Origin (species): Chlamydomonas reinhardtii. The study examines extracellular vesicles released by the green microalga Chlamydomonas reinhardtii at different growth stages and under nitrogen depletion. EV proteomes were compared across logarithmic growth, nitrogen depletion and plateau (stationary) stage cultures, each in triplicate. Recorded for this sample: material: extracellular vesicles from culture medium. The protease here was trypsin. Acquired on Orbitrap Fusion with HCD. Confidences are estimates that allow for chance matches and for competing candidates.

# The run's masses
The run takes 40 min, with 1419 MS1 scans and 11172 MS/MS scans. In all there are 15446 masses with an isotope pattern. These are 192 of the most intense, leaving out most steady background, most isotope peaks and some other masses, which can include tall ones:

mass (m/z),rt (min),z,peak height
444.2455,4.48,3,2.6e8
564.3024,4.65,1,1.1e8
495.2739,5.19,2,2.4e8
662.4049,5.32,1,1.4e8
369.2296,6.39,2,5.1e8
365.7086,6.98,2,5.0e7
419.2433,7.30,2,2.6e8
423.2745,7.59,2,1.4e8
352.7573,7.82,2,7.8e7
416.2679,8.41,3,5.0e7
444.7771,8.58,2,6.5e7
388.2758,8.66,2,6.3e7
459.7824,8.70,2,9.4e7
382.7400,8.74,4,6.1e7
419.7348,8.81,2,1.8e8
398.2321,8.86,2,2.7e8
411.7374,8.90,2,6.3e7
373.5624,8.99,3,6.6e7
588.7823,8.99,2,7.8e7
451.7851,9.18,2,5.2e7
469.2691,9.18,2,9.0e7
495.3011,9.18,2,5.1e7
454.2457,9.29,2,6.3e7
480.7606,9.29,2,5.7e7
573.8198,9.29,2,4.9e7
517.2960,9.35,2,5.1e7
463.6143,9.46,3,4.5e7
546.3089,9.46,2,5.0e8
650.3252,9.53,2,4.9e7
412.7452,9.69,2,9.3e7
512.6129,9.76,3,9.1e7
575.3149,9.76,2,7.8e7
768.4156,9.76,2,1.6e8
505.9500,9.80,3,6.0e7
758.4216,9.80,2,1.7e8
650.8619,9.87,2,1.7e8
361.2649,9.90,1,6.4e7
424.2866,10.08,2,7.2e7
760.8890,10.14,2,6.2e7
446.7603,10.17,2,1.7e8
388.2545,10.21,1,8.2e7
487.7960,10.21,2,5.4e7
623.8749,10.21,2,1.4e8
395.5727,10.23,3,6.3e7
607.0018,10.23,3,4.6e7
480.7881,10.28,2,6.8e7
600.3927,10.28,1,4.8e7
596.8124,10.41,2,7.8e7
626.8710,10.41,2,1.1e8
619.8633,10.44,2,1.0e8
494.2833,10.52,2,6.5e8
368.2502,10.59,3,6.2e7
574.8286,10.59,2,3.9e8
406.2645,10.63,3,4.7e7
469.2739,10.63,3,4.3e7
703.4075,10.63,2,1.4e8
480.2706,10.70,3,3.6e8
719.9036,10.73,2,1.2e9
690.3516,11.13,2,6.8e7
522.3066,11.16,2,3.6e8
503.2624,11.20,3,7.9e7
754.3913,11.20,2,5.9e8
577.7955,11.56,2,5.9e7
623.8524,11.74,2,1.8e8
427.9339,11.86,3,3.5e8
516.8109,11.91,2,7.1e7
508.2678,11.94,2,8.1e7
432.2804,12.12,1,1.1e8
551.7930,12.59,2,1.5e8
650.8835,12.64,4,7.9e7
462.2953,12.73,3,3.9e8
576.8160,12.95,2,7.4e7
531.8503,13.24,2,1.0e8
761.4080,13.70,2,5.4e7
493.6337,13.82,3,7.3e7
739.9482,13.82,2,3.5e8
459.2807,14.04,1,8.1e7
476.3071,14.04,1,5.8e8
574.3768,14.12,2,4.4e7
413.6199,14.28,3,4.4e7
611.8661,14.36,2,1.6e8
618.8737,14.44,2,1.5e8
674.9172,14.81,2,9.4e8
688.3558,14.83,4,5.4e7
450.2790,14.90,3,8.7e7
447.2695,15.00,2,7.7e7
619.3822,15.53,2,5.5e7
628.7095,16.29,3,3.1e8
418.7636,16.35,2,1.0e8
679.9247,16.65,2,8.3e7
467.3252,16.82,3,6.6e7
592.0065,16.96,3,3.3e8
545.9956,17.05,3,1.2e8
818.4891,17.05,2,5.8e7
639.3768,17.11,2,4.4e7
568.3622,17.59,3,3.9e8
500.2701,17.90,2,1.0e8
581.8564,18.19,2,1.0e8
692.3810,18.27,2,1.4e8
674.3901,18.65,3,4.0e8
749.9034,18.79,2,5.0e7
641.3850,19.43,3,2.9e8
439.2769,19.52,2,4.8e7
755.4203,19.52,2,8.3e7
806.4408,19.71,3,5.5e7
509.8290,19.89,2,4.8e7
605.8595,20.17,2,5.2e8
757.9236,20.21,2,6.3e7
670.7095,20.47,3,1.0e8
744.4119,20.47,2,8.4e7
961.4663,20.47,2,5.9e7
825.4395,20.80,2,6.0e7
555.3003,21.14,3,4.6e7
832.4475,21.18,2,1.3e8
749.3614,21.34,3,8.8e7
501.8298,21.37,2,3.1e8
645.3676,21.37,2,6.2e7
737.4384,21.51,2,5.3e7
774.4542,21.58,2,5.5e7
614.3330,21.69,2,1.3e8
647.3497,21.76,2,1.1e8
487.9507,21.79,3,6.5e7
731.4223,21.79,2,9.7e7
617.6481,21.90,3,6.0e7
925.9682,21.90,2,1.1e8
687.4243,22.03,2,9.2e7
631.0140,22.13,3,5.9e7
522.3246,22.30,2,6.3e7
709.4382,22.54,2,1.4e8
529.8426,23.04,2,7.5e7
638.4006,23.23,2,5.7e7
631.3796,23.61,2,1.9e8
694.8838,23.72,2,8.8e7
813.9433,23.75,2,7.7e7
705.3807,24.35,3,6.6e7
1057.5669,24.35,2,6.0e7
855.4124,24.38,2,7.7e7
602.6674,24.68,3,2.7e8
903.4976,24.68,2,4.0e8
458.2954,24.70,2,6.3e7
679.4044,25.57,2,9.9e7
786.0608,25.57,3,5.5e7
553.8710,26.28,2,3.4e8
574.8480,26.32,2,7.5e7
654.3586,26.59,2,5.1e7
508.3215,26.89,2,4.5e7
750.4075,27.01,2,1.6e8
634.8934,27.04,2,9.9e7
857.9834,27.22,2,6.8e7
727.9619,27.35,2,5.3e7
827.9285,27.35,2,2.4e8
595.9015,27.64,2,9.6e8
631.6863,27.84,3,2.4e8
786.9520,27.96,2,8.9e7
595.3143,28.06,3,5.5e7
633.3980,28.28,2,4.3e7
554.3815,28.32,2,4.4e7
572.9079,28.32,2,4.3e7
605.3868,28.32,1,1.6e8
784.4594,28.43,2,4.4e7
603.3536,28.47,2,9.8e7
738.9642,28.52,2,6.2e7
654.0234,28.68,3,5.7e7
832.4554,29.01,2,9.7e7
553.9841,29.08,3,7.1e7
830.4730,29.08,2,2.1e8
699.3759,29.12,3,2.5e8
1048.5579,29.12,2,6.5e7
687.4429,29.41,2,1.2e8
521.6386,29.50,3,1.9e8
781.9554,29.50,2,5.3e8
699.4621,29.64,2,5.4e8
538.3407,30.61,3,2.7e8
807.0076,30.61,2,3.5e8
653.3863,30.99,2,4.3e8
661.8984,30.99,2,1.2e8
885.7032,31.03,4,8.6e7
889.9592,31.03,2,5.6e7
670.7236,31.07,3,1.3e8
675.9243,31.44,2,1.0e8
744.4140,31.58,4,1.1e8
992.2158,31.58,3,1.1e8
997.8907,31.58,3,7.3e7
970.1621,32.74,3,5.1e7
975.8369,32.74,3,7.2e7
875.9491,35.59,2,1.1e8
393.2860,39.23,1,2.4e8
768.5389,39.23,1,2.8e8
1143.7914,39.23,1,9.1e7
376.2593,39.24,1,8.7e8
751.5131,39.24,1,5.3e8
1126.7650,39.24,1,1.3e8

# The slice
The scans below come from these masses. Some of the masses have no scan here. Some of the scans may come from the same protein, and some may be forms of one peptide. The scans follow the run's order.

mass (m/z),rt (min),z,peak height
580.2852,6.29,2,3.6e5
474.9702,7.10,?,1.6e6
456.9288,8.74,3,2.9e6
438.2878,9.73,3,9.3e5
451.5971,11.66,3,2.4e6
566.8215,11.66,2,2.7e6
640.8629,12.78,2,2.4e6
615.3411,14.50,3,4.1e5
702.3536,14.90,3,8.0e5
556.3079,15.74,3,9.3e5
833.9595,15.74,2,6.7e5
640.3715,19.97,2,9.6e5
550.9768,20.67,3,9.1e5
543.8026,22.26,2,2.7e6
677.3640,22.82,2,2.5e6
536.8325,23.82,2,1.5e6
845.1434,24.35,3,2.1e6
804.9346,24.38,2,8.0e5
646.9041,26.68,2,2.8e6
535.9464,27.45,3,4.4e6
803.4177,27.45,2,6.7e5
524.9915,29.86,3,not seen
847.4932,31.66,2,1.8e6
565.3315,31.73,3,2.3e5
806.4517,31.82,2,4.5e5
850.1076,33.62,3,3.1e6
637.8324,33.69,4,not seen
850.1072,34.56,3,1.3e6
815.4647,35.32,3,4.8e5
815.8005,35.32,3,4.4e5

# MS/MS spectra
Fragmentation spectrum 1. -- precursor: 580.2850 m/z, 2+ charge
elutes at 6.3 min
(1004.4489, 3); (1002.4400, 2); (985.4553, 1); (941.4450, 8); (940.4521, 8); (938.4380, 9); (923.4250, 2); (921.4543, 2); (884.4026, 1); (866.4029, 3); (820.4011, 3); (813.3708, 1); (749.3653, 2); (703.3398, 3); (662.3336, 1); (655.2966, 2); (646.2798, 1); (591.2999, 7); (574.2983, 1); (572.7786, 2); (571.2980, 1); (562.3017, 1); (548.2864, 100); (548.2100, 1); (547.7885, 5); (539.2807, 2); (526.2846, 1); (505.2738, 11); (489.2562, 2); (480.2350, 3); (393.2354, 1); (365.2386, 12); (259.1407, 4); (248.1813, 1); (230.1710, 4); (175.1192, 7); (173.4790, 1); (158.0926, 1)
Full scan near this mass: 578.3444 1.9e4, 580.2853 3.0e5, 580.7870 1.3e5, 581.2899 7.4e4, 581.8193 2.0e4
Matched peaks:
- y(1), 175.12
- y(5), 505.27
- b(1), 393.24
- b(3), 655.30
- b(5), 813.37
- b(6), 884.40
- b(7), 985.46
- y(1)-17, 158.09
- y(2)-17, 259.14
- y(7)-64, 703.34
- b(3)-64, 591.30
- b(4)-64, 662.33
- b(5)-64, 749.37
- b(6)-64, 820.40
- b(7)-64, 921.45
- a(1), 365.24
- precursor-64^2, 548.29
- intact tag, 230.17
Assignment: [TMT6plex]-YM[Oxidation]DASATR
Est. probability: 99%

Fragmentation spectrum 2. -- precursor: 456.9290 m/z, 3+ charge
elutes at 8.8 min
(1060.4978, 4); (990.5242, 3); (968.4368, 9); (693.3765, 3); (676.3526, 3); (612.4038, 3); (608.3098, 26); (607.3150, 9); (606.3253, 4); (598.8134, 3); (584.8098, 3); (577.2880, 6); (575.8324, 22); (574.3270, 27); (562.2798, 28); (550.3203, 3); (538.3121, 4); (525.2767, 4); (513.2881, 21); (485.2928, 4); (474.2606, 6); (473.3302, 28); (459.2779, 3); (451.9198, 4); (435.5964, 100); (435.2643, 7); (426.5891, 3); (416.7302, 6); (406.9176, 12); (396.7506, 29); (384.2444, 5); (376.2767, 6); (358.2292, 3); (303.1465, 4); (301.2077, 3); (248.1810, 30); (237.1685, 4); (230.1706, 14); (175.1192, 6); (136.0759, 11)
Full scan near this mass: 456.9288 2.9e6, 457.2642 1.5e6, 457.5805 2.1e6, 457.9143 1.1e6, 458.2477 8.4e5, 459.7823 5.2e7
Matched peaks:
- y(1), 376.28
- y(2), 473.33
- y(2)^2, 237.17
- y(4)^2, 396.75
- b(1), 301.21
- b(3), 577.29
- y(3)-17, 612.40
- b(2)-64, 384.24
- b(3)-64, 513.29
- b(4)-64, 676.35
- precursor-64^3, 435.60
- Y immonium, 136.08
- intact tag, 230.17
Assignment: [TMT6plex]-AM[Oxidation]EYRPK[TMT6plex]
Est. probability: 98%

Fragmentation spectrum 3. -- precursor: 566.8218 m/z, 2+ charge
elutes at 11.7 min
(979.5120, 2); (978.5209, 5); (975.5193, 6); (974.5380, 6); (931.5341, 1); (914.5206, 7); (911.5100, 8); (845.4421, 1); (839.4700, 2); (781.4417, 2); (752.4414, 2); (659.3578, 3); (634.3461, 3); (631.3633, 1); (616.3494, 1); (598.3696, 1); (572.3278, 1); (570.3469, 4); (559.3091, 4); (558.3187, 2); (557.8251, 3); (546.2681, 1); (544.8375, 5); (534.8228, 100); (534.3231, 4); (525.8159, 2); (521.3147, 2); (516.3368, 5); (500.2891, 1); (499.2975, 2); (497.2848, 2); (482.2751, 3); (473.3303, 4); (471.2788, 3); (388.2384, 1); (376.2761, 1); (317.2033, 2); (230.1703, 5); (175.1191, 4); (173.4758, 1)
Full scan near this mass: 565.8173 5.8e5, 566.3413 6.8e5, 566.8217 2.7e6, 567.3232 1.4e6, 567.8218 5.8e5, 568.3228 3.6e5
Matched peaks:
- y(1), 175.12
- y(5), 499.30
- y(6), 598.37
- b(1), 317.20
- b(2), 388.24
- b(4), 634.35
- b(7), 845.44
- y(5)-17, 482.28
- y(8)-64, 752.44
- b(3)-64, 471.28
- b(4)-64, 570.35
- b(7)-64, 781.44
- precursor-64^2, 534.82
- intact tag, 230.17
Assignment: [TMT6plex]-SAM[Oxidation]VPGGIR
Est. probability: 90%

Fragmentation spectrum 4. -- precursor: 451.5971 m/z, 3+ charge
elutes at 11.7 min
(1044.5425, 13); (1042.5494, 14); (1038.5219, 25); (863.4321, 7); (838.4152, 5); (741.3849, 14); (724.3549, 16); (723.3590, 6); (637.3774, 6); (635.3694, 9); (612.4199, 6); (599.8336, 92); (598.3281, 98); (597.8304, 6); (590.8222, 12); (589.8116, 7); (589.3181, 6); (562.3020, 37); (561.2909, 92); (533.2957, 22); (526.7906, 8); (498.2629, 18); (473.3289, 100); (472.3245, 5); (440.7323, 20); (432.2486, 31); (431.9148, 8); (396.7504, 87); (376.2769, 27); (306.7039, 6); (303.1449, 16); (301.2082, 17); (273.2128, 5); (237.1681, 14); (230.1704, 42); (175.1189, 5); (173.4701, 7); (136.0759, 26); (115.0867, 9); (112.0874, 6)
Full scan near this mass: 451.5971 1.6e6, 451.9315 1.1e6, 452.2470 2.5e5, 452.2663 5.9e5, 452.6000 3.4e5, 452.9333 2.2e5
Relative to scan 2, this peptide measures about 16.00 Da lighter. The peaks in common include that scan's b(1), y(1), y(2), y(2)^2 and y(4)^2. Moved by the same mass: that scan's b(3) to 561.29.
Matched peaks:
- y(1), 376.28
- y(2), 473.33
- y(2)^2, 237.17
- y(4)^2, 396.75
- y(6)^2, 526.79
- b(1), 301.21
- b(2), 432.25
- b(3), 561.29
- b(4), 724.35
- b(5)^2, 440.73
- y(3)-17^2, 306.70
- b(5)-17, 863.43
- a(1), 273.21
- a(3), 533.30
- R-17 immonium, 112.09
- Y immonium, 136.08
- intact tag, 230.17
Assignment: [TMT6plex]-AMEYRPK[TMT6plex]
Est. probability: 99%

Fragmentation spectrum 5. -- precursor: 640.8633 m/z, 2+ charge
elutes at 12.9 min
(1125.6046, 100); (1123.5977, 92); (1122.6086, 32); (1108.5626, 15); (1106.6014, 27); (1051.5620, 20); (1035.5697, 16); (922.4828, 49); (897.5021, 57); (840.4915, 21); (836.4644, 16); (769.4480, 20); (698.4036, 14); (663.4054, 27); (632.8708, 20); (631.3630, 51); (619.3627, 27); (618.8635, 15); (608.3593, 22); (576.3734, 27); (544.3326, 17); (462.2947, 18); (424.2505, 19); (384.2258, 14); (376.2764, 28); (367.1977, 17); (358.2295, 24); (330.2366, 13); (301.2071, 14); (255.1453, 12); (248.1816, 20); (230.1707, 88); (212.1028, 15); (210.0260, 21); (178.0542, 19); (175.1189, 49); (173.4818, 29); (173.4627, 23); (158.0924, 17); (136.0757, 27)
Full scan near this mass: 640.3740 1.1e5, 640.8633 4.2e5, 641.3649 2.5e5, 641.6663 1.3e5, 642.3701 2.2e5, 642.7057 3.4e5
Matched peaks:
- y(1), 175.12
- y(7), 836.46
- b(1), 358.23
- b(3), 544.33
- b(4), 631.36
- b(6), 922.48
- b(7), 1035.57
- b(8), 1106.60
- y(1)-17, 158.09
- a(1), 330.24
- Y immonium, 136.08
- intact tag, 230.17
Assignment: [TMT6plex]-QSVSYQIAR
Est. probability: 99%

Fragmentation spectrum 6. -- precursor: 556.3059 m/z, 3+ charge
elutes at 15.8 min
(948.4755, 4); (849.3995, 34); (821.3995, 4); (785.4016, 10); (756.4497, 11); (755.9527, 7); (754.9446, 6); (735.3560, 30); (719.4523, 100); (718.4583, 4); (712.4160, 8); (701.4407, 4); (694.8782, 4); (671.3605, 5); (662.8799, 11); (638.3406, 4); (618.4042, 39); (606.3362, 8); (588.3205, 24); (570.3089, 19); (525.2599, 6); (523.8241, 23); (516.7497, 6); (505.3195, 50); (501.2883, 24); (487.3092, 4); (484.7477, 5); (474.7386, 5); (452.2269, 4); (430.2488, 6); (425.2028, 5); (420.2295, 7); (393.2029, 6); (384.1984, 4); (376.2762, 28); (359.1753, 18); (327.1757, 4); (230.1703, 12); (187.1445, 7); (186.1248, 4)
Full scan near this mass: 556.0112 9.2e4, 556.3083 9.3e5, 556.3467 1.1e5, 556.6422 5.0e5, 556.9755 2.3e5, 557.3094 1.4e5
Matched peaks:
- y(1), 376.28
- y(2), 505.32
- y(3), 618.40
- y(4), 719.45
- b(2), 430.25
- b(3), 501.29
- b(4), 588.32
- b(5), 735.36
- b(6), 849.40
- b(7), 948.48
- y(2)-18, 487.31
- y(4)-18, 701.44
- b(4)-18, 570.31
- b(5)-64, 671.36
- b(6)-64, 785.40
- a(6), 821.40
- intact tag, 230.17
Assignment: [TMT6plex]-EAASM[Oxidation]NVTLEK[TMT6plex]
Est. probability: 99%

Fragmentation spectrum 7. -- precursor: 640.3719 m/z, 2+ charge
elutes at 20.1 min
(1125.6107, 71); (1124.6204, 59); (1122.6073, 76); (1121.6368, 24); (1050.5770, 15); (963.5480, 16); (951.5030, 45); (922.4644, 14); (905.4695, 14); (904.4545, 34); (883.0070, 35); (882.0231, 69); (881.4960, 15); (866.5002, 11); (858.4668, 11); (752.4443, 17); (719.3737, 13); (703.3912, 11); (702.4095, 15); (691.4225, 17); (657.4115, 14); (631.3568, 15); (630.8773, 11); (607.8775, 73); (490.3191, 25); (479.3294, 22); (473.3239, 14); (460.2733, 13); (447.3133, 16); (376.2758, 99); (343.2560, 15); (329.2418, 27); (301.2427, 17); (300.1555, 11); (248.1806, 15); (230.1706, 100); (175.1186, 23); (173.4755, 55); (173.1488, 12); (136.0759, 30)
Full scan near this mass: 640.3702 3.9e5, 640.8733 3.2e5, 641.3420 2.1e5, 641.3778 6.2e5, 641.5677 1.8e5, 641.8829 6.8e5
Matched peaks:
- y(1), 376.28
- y(4), 691.42
- y(6), 951.50
- b(1), 329.24
- b(2), 460.27
- b(4), 702.41
- b(6), 904.45
- a(1), 301.24
- precursor-18^2, 631.36
- intact tag, 230.17
Assignment: [TMT6plex]-VMELSDK[TMT6plex]
Est. probability: 98%

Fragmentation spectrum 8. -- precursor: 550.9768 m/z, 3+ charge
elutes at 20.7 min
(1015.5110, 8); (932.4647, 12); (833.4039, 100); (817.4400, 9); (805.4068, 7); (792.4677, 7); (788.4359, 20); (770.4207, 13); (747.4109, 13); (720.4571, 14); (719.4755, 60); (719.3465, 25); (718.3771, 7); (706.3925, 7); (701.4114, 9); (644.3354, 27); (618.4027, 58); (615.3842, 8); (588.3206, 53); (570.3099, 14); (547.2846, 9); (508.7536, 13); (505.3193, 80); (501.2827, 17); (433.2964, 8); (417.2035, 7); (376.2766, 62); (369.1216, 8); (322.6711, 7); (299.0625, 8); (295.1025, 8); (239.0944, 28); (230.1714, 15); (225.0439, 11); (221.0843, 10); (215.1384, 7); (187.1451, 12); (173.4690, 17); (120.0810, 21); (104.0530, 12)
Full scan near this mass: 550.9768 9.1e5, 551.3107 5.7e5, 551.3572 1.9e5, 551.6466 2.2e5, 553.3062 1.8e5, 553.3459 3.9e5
Relative to scan 6, this peptide measures about 15.99 Da lighter. The peaks in common include that scan's b(3), b(4), y(1), y(2) and y(3). Shifted by that mass: scan 6's b(6) to 833.40.
Matched peaks:
- y(1), 376.28
- y(2), 505.32
- y(3), 618.40
- b(3), 501.28
- b(4), 588.32
- b(6), 833.40
- b(7), 932.46
- b(4)-18, 570.31
- b(8)-18, 1015.51
- a(6), 805.41
- int TL-28, 187.15
- int TL, 215.14
- M immonium, 104.05
- intact tag, 230.17
Assignment: [TMT6plex]-EAASMNVTLEK[TMT6plex]
Est. probability: 99%

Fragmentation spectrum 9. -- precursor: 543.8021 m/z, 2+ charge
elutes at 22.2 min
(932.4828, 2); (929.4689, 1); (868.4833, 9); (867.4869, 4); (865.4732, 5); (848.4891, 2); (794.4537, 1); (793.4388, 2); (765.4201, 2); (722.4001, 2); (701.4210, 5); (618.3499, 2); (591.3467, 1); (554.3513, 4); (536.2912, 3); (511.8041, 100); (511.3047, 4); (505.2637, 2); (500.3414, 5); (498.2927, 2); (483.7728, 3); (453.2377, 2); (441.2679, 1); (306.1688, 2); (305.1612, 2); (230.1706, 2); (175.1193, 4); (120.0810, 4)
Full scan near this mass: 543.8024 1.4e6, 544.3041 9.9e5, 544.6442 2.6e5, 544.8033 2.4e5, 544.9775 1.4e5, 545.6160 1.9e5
Matched peaks:
- y(1), 175.12
- b(3), 505.26
- b(4), 618.35
- b(5), 765.42
- y(2)-17, 305.16
- y(6)-64, 722.40
- b(3)-64, 441.27
- b(4)-64, 554.35
- b(5)-64, 701.42
- b(6)-64, 848.49
- precursor-64^2, 511.80
- F immonium, 120.08
- intact tag, 230.17
Assignment: [TMT6plex]-AGM[Oxidation]IFFR
Est. probability: 90%

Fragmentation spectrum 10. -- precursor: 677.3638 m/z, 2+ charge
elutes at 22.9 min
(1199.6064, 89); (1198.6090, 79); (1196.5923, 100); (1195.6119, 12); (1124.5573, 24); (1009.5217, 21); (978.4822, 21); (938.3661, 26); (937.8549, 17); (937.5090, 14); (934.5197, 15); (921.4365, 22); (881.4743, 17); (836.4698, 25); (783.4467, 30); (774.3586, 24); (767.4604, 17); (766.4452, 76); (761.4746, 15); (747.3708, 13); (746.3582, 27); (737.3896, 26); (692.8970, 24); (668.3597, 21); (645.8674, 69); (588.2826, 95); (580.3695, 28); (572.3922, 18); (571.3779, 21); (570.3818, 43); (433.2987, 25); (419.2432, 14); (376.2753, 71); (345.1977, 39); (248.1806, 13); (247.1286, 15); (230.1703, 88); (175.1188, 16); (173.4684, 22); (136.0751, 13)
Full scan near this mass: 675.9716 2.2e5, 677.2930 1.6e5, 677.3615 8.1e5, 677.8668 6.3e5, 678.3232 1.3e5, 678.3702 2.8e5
Matched peaks:
- y(1), 376.28
- y(2), 433.30
- y(3), 580.37
- y(4), 766.45
- y(5), 881.47
- y(6), 1009.52
- b(1), 345.20
- b(3), 588.28
- b(4), 774.36
- b(5), 921.44
- precursor-18^2, 668.36
- intact tag, 230.17
Assignment: [TMT6plex]-DQDWFGK[TMT6plex]
Est. probability: 99%

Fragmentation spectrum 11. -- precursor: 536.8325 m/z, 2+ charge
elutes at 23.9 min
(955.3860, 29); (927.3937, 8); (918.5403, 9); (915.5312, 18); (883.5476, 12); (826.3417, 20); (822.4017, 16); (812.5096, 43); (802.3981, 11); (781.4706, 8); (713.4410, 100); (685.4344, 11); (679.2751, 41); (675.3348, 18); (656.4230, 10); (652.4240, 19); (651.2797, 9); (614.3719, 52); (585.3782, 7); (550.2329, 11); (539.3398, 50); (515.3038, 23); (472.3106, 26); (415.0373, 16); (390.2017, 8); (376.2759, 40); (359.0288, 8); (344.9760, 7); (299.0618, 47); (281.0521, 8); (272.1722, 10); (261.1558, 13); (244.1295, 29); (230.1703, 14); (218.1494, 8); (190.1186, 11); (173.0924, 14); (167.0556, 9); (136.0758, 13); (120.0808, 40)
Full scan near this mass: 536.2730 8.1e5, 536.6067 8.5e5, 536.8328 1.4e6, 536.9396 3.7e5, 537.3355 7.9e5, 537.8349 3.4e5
Matched peaks: -
Assignment: unassigned

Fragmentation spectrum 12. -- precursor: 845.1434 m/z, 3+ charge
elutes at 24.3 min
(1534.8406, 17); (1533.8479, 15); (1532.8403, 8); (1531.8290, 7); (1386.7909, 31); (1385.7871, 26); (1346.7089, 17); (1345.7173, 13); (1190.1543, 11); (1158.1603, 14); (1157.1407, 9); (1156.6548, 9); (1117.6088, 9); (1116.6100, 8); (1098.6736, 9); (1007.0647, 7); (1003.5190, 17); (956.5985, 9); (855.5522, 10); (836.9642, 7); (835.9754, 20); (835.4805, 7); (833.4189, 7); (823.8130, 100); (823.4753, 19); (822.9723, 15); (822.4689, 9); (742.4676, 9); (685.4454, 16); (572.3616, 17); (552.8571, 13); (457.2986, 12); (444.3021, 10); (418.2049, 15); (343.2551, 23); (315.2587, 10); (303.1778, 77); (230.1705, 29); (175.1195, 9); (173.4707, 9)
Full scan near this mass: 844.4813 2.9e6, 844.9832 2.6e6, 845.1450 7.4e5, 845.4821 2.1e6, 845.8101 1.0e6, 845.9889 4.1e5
Matched peaks:
- y(5)^2, 552.86
- b(1), 343.26
- b(2), 457.30
- b(6)-18, 822.47
- a(1), 315.26
- precursor-64^3, 823.81
- intact tag, 230.17
Assignment: [TMT6plex]-LNPQTGLVDM[Oxidation]DK[TMT6plex]LEEK[TMT6plex]
Est. probability: 60%
Other candidates: anything else, probability 40%

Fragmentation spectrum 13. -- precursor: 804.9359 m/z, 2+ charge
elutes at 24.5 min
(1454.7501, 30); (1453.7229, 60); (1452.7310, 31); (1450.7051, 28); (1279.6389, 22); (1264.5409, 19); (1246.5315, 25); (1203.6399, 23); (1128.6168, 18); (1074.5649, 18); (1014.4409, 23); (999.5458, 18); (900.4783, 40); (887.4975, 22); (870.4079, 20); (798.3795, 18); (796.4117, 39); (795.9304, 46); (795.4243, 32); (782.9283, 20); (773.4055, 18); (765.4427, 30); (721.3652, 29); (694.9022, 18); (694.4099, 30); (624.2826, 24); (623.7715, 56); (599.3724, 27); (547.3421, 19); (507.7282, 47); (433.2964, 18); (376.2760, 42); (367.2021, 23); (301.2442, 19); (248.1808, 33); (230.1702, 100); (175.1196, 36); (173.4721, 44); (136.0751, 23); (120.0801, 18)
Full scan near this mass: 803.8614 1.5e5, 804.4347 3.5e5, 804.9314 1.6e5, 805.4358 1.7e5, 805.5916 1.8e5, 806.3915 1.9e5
Matched peaks:
- y(1), 175.12
- y(8), 887.50
- y(11), 1279.64
- b(4), 721.37
- b(9), 1203.64
- a(1), 301.24
- precursor-18^2, 795.42
- precursor-17^2, 795.93
- Y immonium, 136.08
- intact tag, 230.17
Assignment: [TMT6plex]-VYNDLNALATER as its M+1 isotope
Est. probability: 55%
Other candidates: anything else, probability 45%

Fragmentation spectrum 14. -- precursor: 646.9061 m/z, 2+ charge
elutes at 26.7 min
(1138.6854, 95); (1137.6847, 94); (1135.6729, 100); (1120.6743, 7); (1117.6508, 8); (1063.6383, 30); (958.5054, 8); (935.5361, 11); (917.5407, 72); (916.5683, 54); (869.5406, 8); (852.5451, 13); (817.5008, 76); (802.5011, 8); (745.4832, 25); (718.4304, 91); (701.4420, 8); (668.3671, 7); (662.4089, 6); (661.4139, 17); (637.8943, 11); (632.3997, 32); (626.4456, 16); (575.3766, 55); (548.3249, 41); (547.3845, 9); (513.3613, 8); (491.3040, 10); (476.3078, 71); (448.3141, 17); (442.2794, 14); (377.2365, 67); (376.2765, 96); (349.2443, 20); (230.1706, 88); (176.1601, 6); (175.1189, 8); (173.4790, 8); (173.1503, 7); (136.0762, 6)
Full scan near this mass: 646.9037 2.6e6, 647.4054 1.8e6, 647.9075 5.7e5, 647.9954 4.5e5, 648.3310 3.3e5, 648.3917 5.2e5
Matched peaks:
- y(1), 376.28
- y(2), 491.30
- y(3), 548.32
- y(4), 661.41
- y(5), 718.43
- y(6), 817.50
- y(7), 916.57
- b(1), 377.24
- b(2), 476.31
- b(3), 575.38
- b(4), 632.40
- b(5), 745.48
- b(6), 802.50
- a(1), 349.24
- a(2), 448.31
- a(3), 547.38
- precursor-18^2, 637.89
- intact tag, 230.17
Assignment: [TMT6plex]-FVVGLGDK[TMT6plex]
Est. probability: 99%

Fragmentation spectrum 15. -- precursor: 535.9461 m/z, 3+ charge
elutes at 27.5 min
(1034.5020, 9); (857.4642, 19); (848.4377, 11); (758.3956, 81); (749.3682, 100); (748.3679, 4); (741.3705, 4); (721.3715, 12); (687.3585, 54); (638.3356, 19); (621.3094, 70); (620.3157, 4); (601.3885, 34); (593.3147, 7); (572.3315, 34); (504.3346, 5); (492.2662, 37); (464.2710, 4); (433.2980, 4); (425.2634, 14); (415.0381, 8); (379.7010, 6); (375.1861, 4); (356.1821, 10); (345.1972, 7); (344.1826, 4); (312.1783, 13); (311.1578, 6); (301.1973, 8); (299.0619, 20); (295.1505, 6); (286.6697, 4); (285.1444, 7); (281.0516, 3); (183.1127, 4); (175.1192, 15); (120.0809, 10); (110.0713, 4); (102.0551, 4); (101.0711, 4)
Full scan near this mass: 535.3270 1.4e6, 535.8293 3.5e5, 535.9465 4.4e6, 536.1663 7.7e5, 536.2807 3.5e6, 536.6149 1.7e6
Matched peaks:
- y(1), 175.12
- y(2), 312.18
- y(3), 425.26
- y(4), 572.33
- y(4)^2, 286.67
- y(5), 687.36
- y(5)^2, 344.18
- y(6), 758.40
- y(6)^2, 379.70
- y(7), 857.46
- b(1), 345.20
- b(2), 492.27
- b(3), 621.31
- b(4), 749.37
- b(5), 848.44
- b(7), 1034.50
- y(2)-17, 295.15
- y(6)-17, 741.37
- a(2), 464.27
- a(3), 593.31
- a(4), 721.37
- Q immonium, 101.07
- E immonium, 102.06
- H immonium, 110.07
- F immonium, 120.08
Assignment: [TMT6plex]-DFEQVADFIHR
Est. probability: 99%

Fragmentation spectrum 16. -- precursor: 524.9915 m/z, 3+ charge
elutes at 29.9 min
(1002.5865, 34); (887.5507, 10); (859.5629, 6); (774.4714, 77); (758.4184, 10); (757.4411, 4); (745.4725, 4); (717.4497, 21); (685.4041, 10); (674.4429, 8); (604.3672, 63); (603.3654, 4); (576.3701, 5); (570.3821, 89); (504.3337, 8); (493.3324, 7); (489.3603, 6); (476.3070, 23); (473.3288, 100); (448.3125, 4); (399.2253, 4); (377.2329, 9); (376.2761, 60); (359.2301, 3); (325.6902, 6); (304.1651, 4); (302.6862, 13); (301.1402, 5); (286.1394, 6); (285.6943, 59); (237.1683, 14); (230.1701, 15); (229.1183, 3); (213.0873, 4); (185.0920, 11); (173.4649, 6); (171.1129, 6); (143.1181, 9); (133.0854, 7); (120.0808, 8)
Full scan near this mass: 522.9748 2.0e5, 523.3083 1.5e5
Matched peaks:
- y(1), 376.28
- y(2), 473.33
- y(2)^2, 237.17
- y(3), 570.38
- y(3)^2, 285.69
- y(4), 685.40
- b(2), 476.31
- b(3), 604.37
- b(4), 717.45
- b(5), 774.47
- b(6), 887.55
- b(7), 1002.59
- b(5)-17, 757.44
- a(2), 448.31
- a(3), 576.37
- a(6), 859.56
- int LG-28, 143.12
- int LG, 171.11
- int DP-28, 185.09
- int DP, 213.09
- int ID, 229.12
- int GID, 286.14
- int LGID, 399.23
- F immonium, 120.08
- intact tag, 230.17
Assignment: [TMT6plex]-FVQLGIDPPK[TMT6plex] as its M+1 isotope
Est. probability: 99%

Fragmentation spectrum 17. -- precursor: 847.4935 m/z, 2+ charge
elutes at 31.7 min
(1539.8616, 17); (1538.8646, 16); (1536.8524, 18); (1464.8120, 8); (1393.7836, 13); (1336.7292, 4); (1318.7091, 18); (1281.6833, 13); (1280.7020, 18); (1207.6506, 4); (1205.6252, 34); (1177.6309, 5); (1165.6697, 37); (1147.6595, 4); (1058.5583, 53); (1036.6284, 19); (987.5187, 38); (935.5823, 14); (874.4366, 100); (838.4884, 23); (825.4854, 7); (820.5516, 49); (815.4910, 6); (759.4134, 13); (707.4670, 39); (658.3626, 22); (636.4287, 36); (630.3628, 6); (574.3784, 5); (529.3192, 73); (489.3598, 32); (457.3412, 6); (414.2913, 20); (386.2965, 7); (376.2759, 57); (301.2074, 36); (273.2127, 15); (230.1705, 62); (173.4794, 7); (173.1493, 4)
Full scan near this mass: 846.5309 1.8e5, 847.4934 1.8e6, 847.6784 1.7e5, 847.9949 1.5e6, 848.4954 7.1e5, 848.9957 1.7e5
Matched peaks:
- y(1), 376.28
- y(2), 489.36
- y(3), 636.43
- y(4), 707.47
- y(5), 820.55
- y(6), 935.58
- y(7), 1036.63
- y(8), 1165.67
- y(9), 1280.70
- y(10), 1393.78
- b(1), 301.21
- b(2), 414.29
- b(3), 529.32
- b(4), 658.36
- b(5), 759.41
- b(6), 874.44
- b(7), 987.52
- b(8), 1058.56
- b(9), 1205.63
- b(10), 1318.71
- y(8)-18, 1147.66
- a(1), 273.21
- a(2), 386.30
- a(4), 630.36
- a(9), 1177.63
- precursor-18^2, 838.49
- intact tag, 230.17
Assignment: [TMT6plex]-ALDETDIAFLK[TMT6plex]
Est. probability: 99%

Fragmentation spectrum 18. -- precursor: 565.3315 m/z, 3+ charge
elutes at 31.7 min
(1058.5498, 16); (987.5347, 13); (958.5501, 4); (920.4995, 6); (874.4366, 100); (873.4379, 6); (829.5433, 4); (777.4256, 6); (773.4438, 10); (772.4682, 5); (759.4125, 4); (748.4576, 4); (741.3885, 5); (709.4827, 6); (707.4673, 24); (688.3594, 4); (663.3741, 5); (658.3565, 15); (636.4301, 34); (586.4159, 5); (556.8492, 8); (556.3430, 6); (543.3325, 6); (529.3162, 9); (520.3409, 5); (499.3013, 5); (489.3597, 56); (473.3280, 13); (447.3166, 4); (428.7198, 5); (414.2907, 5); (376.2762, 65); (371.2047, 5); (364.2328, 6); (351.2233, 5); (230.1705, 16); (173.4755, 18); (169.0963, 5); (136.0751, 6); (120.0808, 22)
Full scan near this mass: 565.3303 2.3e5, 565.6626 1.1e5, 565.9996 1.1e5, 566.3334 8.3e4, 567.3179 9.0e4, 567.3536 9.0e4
The same neutral mass as scan 17, in a different charge state and at about the same time. The peaks in common include scan 17's b(5), b(6), b(7), b(8), y(1), y(2), y(3) and y(4).
Matched peaks:
- y(1), 376.28
- y(2), 489.36
- y(3), 636.43
- y(4), 707.47
- b(2), 414.29
- b(3), 529.32
- b(4), 658.36
- b(5), 759.41
- b(6), 874.44
- b(7), 987.53
- b(8), 1058.55
- b(5)-18, 741.39
- F immonium, 120.08
- intact tag, 230.17
Assignment: [TMT6plex]-ALDETDIAFLK[TMT6plex]
Est. probability: 99%

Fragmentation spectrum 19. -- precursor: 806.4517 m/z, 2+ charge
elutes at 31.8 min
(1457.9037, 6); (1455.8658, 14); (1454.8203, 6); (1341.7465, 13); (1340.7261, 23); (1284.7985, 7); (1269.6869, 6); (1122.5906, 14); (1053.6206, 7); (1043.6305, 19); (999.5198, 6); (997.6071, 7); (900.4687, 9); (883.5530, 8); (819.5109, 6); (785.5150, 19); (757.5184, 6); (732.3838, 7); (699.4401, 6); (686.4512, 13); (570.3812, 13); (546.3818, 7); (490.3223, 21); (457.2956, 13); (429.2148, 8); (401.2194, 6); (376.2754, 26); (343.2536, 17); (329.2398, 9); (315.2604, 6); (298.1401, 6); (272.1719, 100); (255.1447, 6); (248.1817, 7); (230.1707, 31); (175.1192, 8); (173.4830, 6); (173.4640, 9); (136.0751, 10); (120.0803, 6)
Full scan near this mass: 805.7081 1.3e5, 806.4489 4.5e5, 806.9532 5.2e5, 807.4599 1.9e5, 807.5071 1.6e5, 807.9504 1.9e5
Matched peaks:
- y(1), 175.12
- y(2), 272.17
- y(10), 1122.59
- b(1), 343.25
- b(2), 490.32
- b(4), 686.45
- b(5), 785.52
- b(7), 997.61
- b(10), 1340.73
- y(2)-17, 255.14
- a(1), 315.26
- a(5), 757.52
- F immonium, 120.08
- intact tag, 230.17
Assignment: [TMT6plex]-LFPVVPDVEDPR
Est. probability: 99%

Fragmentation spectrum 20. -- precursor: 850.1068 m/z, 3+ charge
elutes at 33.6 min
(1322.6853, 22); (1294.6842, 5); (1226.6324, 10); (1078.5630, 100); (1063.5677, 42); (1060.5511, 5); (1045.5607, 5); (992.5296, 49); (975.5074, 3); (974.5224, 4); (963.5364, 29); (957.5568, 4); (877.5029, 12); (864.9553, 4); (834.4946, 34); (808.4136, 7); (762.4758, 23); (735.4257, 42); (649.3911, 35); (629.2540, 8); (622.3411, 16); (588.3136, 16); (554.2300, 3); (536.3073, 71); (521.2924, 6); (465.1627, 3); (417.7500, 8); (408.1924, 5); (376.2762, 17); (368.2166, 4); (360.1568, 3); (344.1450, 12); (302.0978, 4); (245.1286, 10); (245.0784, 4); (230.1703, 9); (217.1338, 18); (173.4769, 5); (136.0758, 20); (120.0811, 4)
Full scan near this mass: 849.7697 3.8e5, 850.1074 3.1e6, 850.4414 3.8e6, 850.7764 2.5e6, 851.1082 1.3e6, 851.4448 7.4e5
Matched peaks:
- y(1), 376.28
- y(2), 536.31
- y(3), 649.39
- y(4), 762.48
- y(5), 877.50
- y(6), 992.53
- y(7), 1063.57
- y(8), 1226.63
- b(2), 521.29
- b(3), 622.34
- b(4), 735.43
- b(5), 834.49
- b(6), 963.54
- b(7), 1078.56
- b(9), 1322.69
- y(6)-18, 974.52
- y(6)-17, 975.51
- y(7)-18, 1045.56
- b(7)-18, 1060.55
- a(9), 1294.68
- int PF-28, 217.13
- int ED, 245.08
- int PF, 245.13
- int AN[Deamidated]D, 302.10
- int VED, 344.15
- int DPF, 360.16
- int PFY, 408.19
- int YAN[Deamidated]D, 465.16
- F immonium, 120.08
- Y immonium, 136.08
- intact tag, 230.17
Assignment: [TMT6plex]-YQTLVEDPFYAN[Deamidated]DLIC[Carbamidomethyl]K[TMT6plex]
Est. probability: 99%

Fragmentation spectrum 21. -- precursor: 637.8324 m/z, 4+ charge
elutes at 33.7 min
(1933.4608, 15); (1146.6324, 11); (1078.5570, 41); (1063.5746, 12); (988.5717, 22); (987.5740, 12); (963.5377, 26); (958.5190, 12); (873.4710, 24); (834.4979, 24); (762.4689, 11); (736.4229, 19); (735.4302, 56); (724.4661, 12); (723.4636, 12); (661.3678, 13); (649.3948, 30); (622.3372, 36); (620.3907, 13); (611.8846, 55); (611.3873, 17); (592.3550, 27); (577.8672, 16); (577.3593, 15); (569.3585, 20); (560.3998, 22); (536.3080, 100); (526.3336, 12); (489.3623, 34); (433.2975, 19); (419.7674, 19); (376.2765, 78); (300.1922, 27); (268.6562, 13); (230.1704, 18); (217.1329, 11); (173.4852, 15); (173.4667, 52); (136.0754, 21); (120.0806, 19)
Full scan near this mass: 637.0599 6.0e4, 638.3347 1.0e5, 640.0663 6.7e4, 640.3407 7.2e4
Same neutral mass as scan 20, at another charge and at about the same time. Shared peaks include scan 20's b(5), b(6), b(7), y(1), y(2), y(3), y(4) and y(7).
Matched peaks:
- y(1), 376.28
- y(2), 536.31
- y(2)^2, 268.66
- y(3), 649.39
- y(4), 762.47
- y(7), 1063.57
- b(3), 622.34
- b(4), 735.43
- b(5), 834.50
- b(6), 963.54
- b(7), 1078.56
- F immonium, 120.08
- Y immonium, 136.08
- intact tag, 230.17
Assignment: [TMT6plex]-YQTLVEDPFYAN[Deamidated]DLIC[Carbamidomethyl]K[TMT6plex]
Est. probability: 95%

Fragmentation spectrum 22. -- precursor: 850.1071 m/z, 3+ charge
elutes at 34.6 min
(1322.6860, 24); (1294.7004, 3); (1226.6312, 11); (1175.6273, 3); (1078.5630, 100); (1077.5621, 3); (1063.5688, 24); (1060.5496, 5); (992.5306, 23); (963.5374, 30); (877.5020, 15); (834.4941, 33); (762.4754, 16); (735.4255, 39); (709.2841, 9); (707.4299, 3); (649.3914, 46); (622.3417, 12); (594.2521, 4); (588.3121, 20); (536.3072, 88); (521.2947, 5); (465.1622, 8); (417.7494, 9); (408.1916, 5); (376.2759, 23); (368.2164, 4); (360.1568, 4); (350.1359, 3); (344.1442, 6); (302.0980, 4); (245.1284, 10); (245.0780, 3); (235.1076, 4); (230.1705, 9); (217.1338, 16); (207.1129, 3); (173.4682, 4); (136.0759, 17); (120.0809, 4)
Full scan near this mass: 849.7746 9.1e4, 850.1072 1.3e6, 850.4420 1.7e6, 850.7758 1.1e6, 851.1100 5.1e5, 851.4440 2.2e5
Same precursor as scan 20. Shared peaks include that scan's y(1), y(2), y(3), y(4), y(5), y(6), y(7) and y(8).
Matched peaks:
- y(1), 376.28
- y(2), 536.31
- y(3), 649.39
- y(4), 762.48
- y(5), 877.50
- y(6), 992.53
- y(7), 1063.57
- y(8), 1226.63
- b(2), 521.29
- b(3), 622.34
- b(4), 735.43
- b(5), 834.49
- b(6), 963.54
- b(7), 1078.56
- b(8), 1175.63
- b(9), 1322.69
- b(7)-18, 1060.55
- a(4), 707.43
- int YA-28, 207.11
- int PF-28, 217.13
- int YA, 235.11
- int ED, 245.08
- int PF, 245.13
- int AN[Deamidated]D, 302.10
- int VED, 344.14
- int YAN[Deamidated], 350.14
- int DPF, 360.16
- int PFY, 408.19
- int YAN[Deamidated]D, 465.16
- int PFYAN[Deamidated]D, 709.28
- F immonium, 120.08
- Y immonium, 136.08
- intact tag, 230.17
Assignment: [TMT6plex]-YQTLVEDPFYAN[Deamidated]DLIC[Carbamidomethyl]K[TMT6plex]
Est. probability: 99%

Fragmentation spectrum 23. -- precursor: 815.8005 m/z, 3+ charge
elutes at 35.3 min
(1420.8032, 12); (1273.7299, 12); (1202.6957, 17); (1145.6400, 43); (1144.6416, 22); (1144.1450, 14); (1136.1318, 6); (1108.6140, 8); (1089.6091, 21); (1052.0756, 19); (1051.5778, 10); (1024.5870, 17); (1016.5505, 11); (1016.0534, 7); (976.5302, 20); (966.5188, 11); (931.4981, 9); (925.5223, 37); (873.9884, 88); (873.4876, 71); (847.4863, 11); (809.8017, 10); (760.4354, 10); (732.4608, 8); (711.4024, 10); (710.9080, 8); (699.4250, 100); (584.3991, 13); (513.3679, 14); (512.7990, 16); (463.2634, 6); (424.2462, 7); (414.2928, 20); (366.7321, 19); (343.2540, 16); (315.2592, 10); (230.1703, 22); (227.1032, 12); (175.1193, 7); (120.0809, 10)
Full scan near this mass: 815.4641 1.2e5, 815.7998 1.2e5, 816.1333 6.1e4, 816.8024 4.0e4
Matched peaks:
- y(1), 175.12
- y(4), 732.46
- y(4)^2, 366.73
- y(5), 847.49
- y(5)^2, 424.25
- y(6), 976.53
- y(7), 1089.61
- y(8), 1202.70
- y(9), 1273.73
- y(10), 1420.80
- y(10)^2, 710.91
- y(11)^2, 760.44
- y(13)^2, 873.49
- y(15)^2, 966.52
- y(16)^2, 1016.05
- y(17)^2, 1051.58
- b(1), 343.25
- b(2), 414.29
- b(4), 584.40
- b(5), 699.43
- b(7), 925.52
- b(8), 1024.59
- a(1), 315.26
- int PE, 227.10
- F immonium, 120.08
- intact tag, 230.17
- y(13)^2 13C, 873.99
- y(16)^2 13C, 1016.55
- y(17)^2 13C, 1052.08
Assignment: [TMT6plex]-LAVADPEVFALIEDEK[TMT6plex]AR as its M+1 isotope
Est. probability: 99%

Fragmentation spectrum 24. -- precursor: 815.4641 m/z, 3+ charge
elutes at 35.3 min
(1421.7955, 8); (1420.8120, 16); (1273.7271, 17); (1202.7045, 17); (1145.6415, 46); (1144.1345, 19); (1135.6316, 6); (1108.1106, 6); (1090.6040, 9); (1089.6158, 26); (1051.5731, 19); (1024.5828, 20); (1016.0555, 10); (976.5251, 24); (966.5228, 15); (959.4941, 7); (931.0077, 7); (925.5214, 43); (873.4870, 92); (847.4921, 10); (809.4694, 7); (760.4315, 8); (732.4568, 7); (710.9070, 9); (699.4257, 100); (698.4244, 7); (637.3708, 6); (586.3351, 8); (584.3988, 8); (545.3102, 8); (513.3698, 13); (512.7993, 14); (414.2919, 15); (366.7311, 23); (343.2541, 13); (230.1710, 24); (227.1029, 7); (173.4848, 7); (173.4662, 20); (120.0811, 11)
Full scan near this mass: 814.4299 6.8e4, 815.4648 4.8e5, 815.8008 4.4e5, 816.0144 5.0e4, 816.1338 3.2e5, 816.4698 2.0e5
Matched peaks:
- y(4), 732.46
- y(4)^2, 366.73
- y(5), 847.49
- y(6), 976.53
- y(7), 1089.62
- y(7)^2, 545.31
- y(8), 1202.70
- y(9), 1273.73
- y(9)^2, 637.37
- y(10), 1420.81
- y(10)^2, 710.91
- y(11)^2, 760.43
- y(13)^2, 873.49
- y(14)^2, 931.01
- y(15)^2, 966.52
- y(16)^2, 1016.06
- y(17)^2, 1051.57
- b(1), 343.25
- b(2), 414.29
- b(3), 513.37
- b(4), 584.40
- b(5), 699.43
- b(7), 925.52
- b(8), 1024.58
- b(17)^2, 1135.63
- y(6)-17, 959.49
- precursor-18^3, 809.47
- int PE, 227.10
- F immonium, 120.08
- intact tag, 230.17
Assignment: [TMT6plex]-LAVADPEVFALIEDEK[TMT6plex]AR
Est. probability: 99%

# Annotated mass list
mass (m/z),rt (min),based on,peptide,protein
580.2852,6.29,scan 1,[TMT6plex]-YM[Oxidation]DASATR,C-type lectin domain-containing protein (A0A2K3E4Z2)
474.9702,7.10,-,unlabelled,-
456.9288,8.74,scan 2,[TMT6plex]-AM[Oxidation]EYRPK[TMT6plex],Serine hydroxymethyltransferase (A0A2K3DQH9)
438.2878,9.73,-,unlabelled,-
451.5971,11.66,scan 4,[TMT6plex]-AMEYRPK[TMT6plex],Serine hydroxymethyltransferase (A0A2K3DQH9)
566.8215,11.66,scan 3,[TMT6plex]-SAM[Oxidation]VPGGIR,Serine hydroxymethyltransferase (A8J4R9)
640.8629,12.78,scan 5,[TMT6plex]-QSVSYQIAR,C-type lectin domain-containing protein (A0A2K3E4Z2)
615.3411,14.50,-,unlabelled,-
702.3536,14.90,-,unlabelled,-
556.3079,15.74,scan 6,[TMT6plex]-EAASM[Oxidation]NVTLEK[TMT6plex],BAR domain-containing protein (A8IZS7)
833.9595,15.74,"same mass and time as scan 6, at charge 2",[TMT6plex]-EAASM[Oxidation]NVTLEK[TMT6plex],BAR domain-containing protein (A8IZS7)
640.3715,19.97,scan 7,[TMT6plex]-VMELSDK[TMT6plex],BAR domain-containing protein (A8IZS7)
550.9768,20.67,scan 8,[TMT6plex]-EAASMNVTLEK[TMT6plex],BAR domain-containing protein (A8IZS7)
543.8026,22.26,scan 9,[TMT6plex]-AGM[Oxidation]IFFR,Serine hydroxymethyltransferase (A0A2K3DQH9)
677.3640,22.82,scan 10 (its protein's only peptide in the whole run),[TMT6plex]-DQDWFGK[TMT6plex],Uncharacterized protein (A8HPJ5) (rests on one peptide)
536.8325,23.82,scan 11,unlabelled,-
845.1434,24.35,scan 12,[TMT6plex]-LNPQTGLVDM[Oxidation]DK[TMT6plex]LEEK[TMT6plex] (uncertain),"Serine hydroxymethyltransferase (A0A2K3DQH9), if the peptide is right"
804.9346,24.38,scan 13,[TMT6plex]-VYNDLNALATER as its M+1 isotope (uncertain),"C-type lectin domain-containing protein (A0A2K3E4Z2), if the peptide is right"
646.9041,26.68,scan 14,[TMT6plex]-FVVGLGDK[TMT6plex],AAA+ ATPase domain-containing protein (A8IV67)
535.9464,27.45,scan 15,[TMT6plex]-DFEQVADFIHR,Serine hydroxymethyltransferase (A8J4R9)
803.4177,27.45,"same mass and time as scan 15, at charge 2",[TMT6plex]-DFEQVADFIHR,Serine hydroxymethyltransferase (A8J4R9)
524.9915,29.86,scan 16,[TMT6plex]-FVQLGIDPPK[TMT6plex] as its M+1 isotope,AAA+ ATPase domain-containing protein (A8IV67)
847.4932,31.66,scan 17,[TMT6plex]-ALDETDIAFLK[TMT6plex],AAA+ ATPase domain-containing protein (A8IV67)
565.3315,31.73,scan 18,[TMT6plex]-ALDETDIAFLK[TMT6plex],AAA+ ATPase domain-containing protein (A8IV67)
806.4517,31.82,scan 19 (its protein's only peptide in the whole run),[TMT6plex]-LFPVVPDVEDPR,CRD1 (rests on one peptide)
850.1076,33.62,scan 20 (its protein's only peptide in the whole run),[TMT6plex]-YQTLVEDPFYAN[Deamidated]DLIC[Carbamidomethyl]K[TMT6plex],Uncharacterized protein (A8HP72) (rests on one peptide)
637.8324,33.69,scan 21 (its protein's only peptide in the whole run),[TMT6plex]-YQTLVEDPFYAN[Deamidated]DLIC[Carbamidomethyl]K[TMT6plex],Uncharacterized protein (A8HP72) (rests on one peptide)
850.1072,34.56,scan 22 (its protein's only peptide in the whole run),[TMT6plex]-YQTLVEDPFYAN[Deamidated]DLIC[Carbamidomethyl]K[TMT6plex],Uncharacterized protein (A8HP72) (rests on one peptide)
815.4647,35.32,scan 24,[TMT6plex]-LAVADPEVFALIEDEK[TMT6plex]AR,Serine hydroxymethyltransferase (A0A2K3DQH9)
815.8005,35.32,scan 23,[TMT6plex]-LAVADPEVFALIEDEK[TMT6plex]AR as its M+1 isotope,Serine hydroxymethyltransferase (A0A2K3DQH9)

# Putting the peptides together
- Scans 1 and 5: 2 peptides of C-type lectin domain-containing protein (CHLRE_01g002861v5, A0A2K3E4Z2). These scans cover residues 182-190 and 1768-1775 of its 2722 residues. Scan 13 may belong here too.
- Scans 2, 4, 9, 23 and 24: 3 peptides of Serine hydroxymethyltransferase (CHLRE_06g293950v5, A0A2K3DQH9). These scans cover residues 28-45, 192-198 and 266-272 of its 488 residues. Scan 12 may belong here too.
- Scans 3 and 15: 2 peptides of Serine hydroxymethyltransferase (CHLRE_09g411900v5, A8J4R9). These scans cover residues 400-408 and 423-433 of its 487 residues.
- Scans 6, 7 and 8: 2 peptides of BAR domain-containing protein (CHLRE_09g392500v5, A8IZS7). These scans cover residues 78-84 and 154-164 of its 340 residues.
- Scans 14, 16, 17 and 18: 3 peptides of AAA+ ATPase domain-containing protein (CHLRE_14g625400v5, A8IV67). These scans cover residues 18-28, 115-122 and 195-204 of its 427 residues.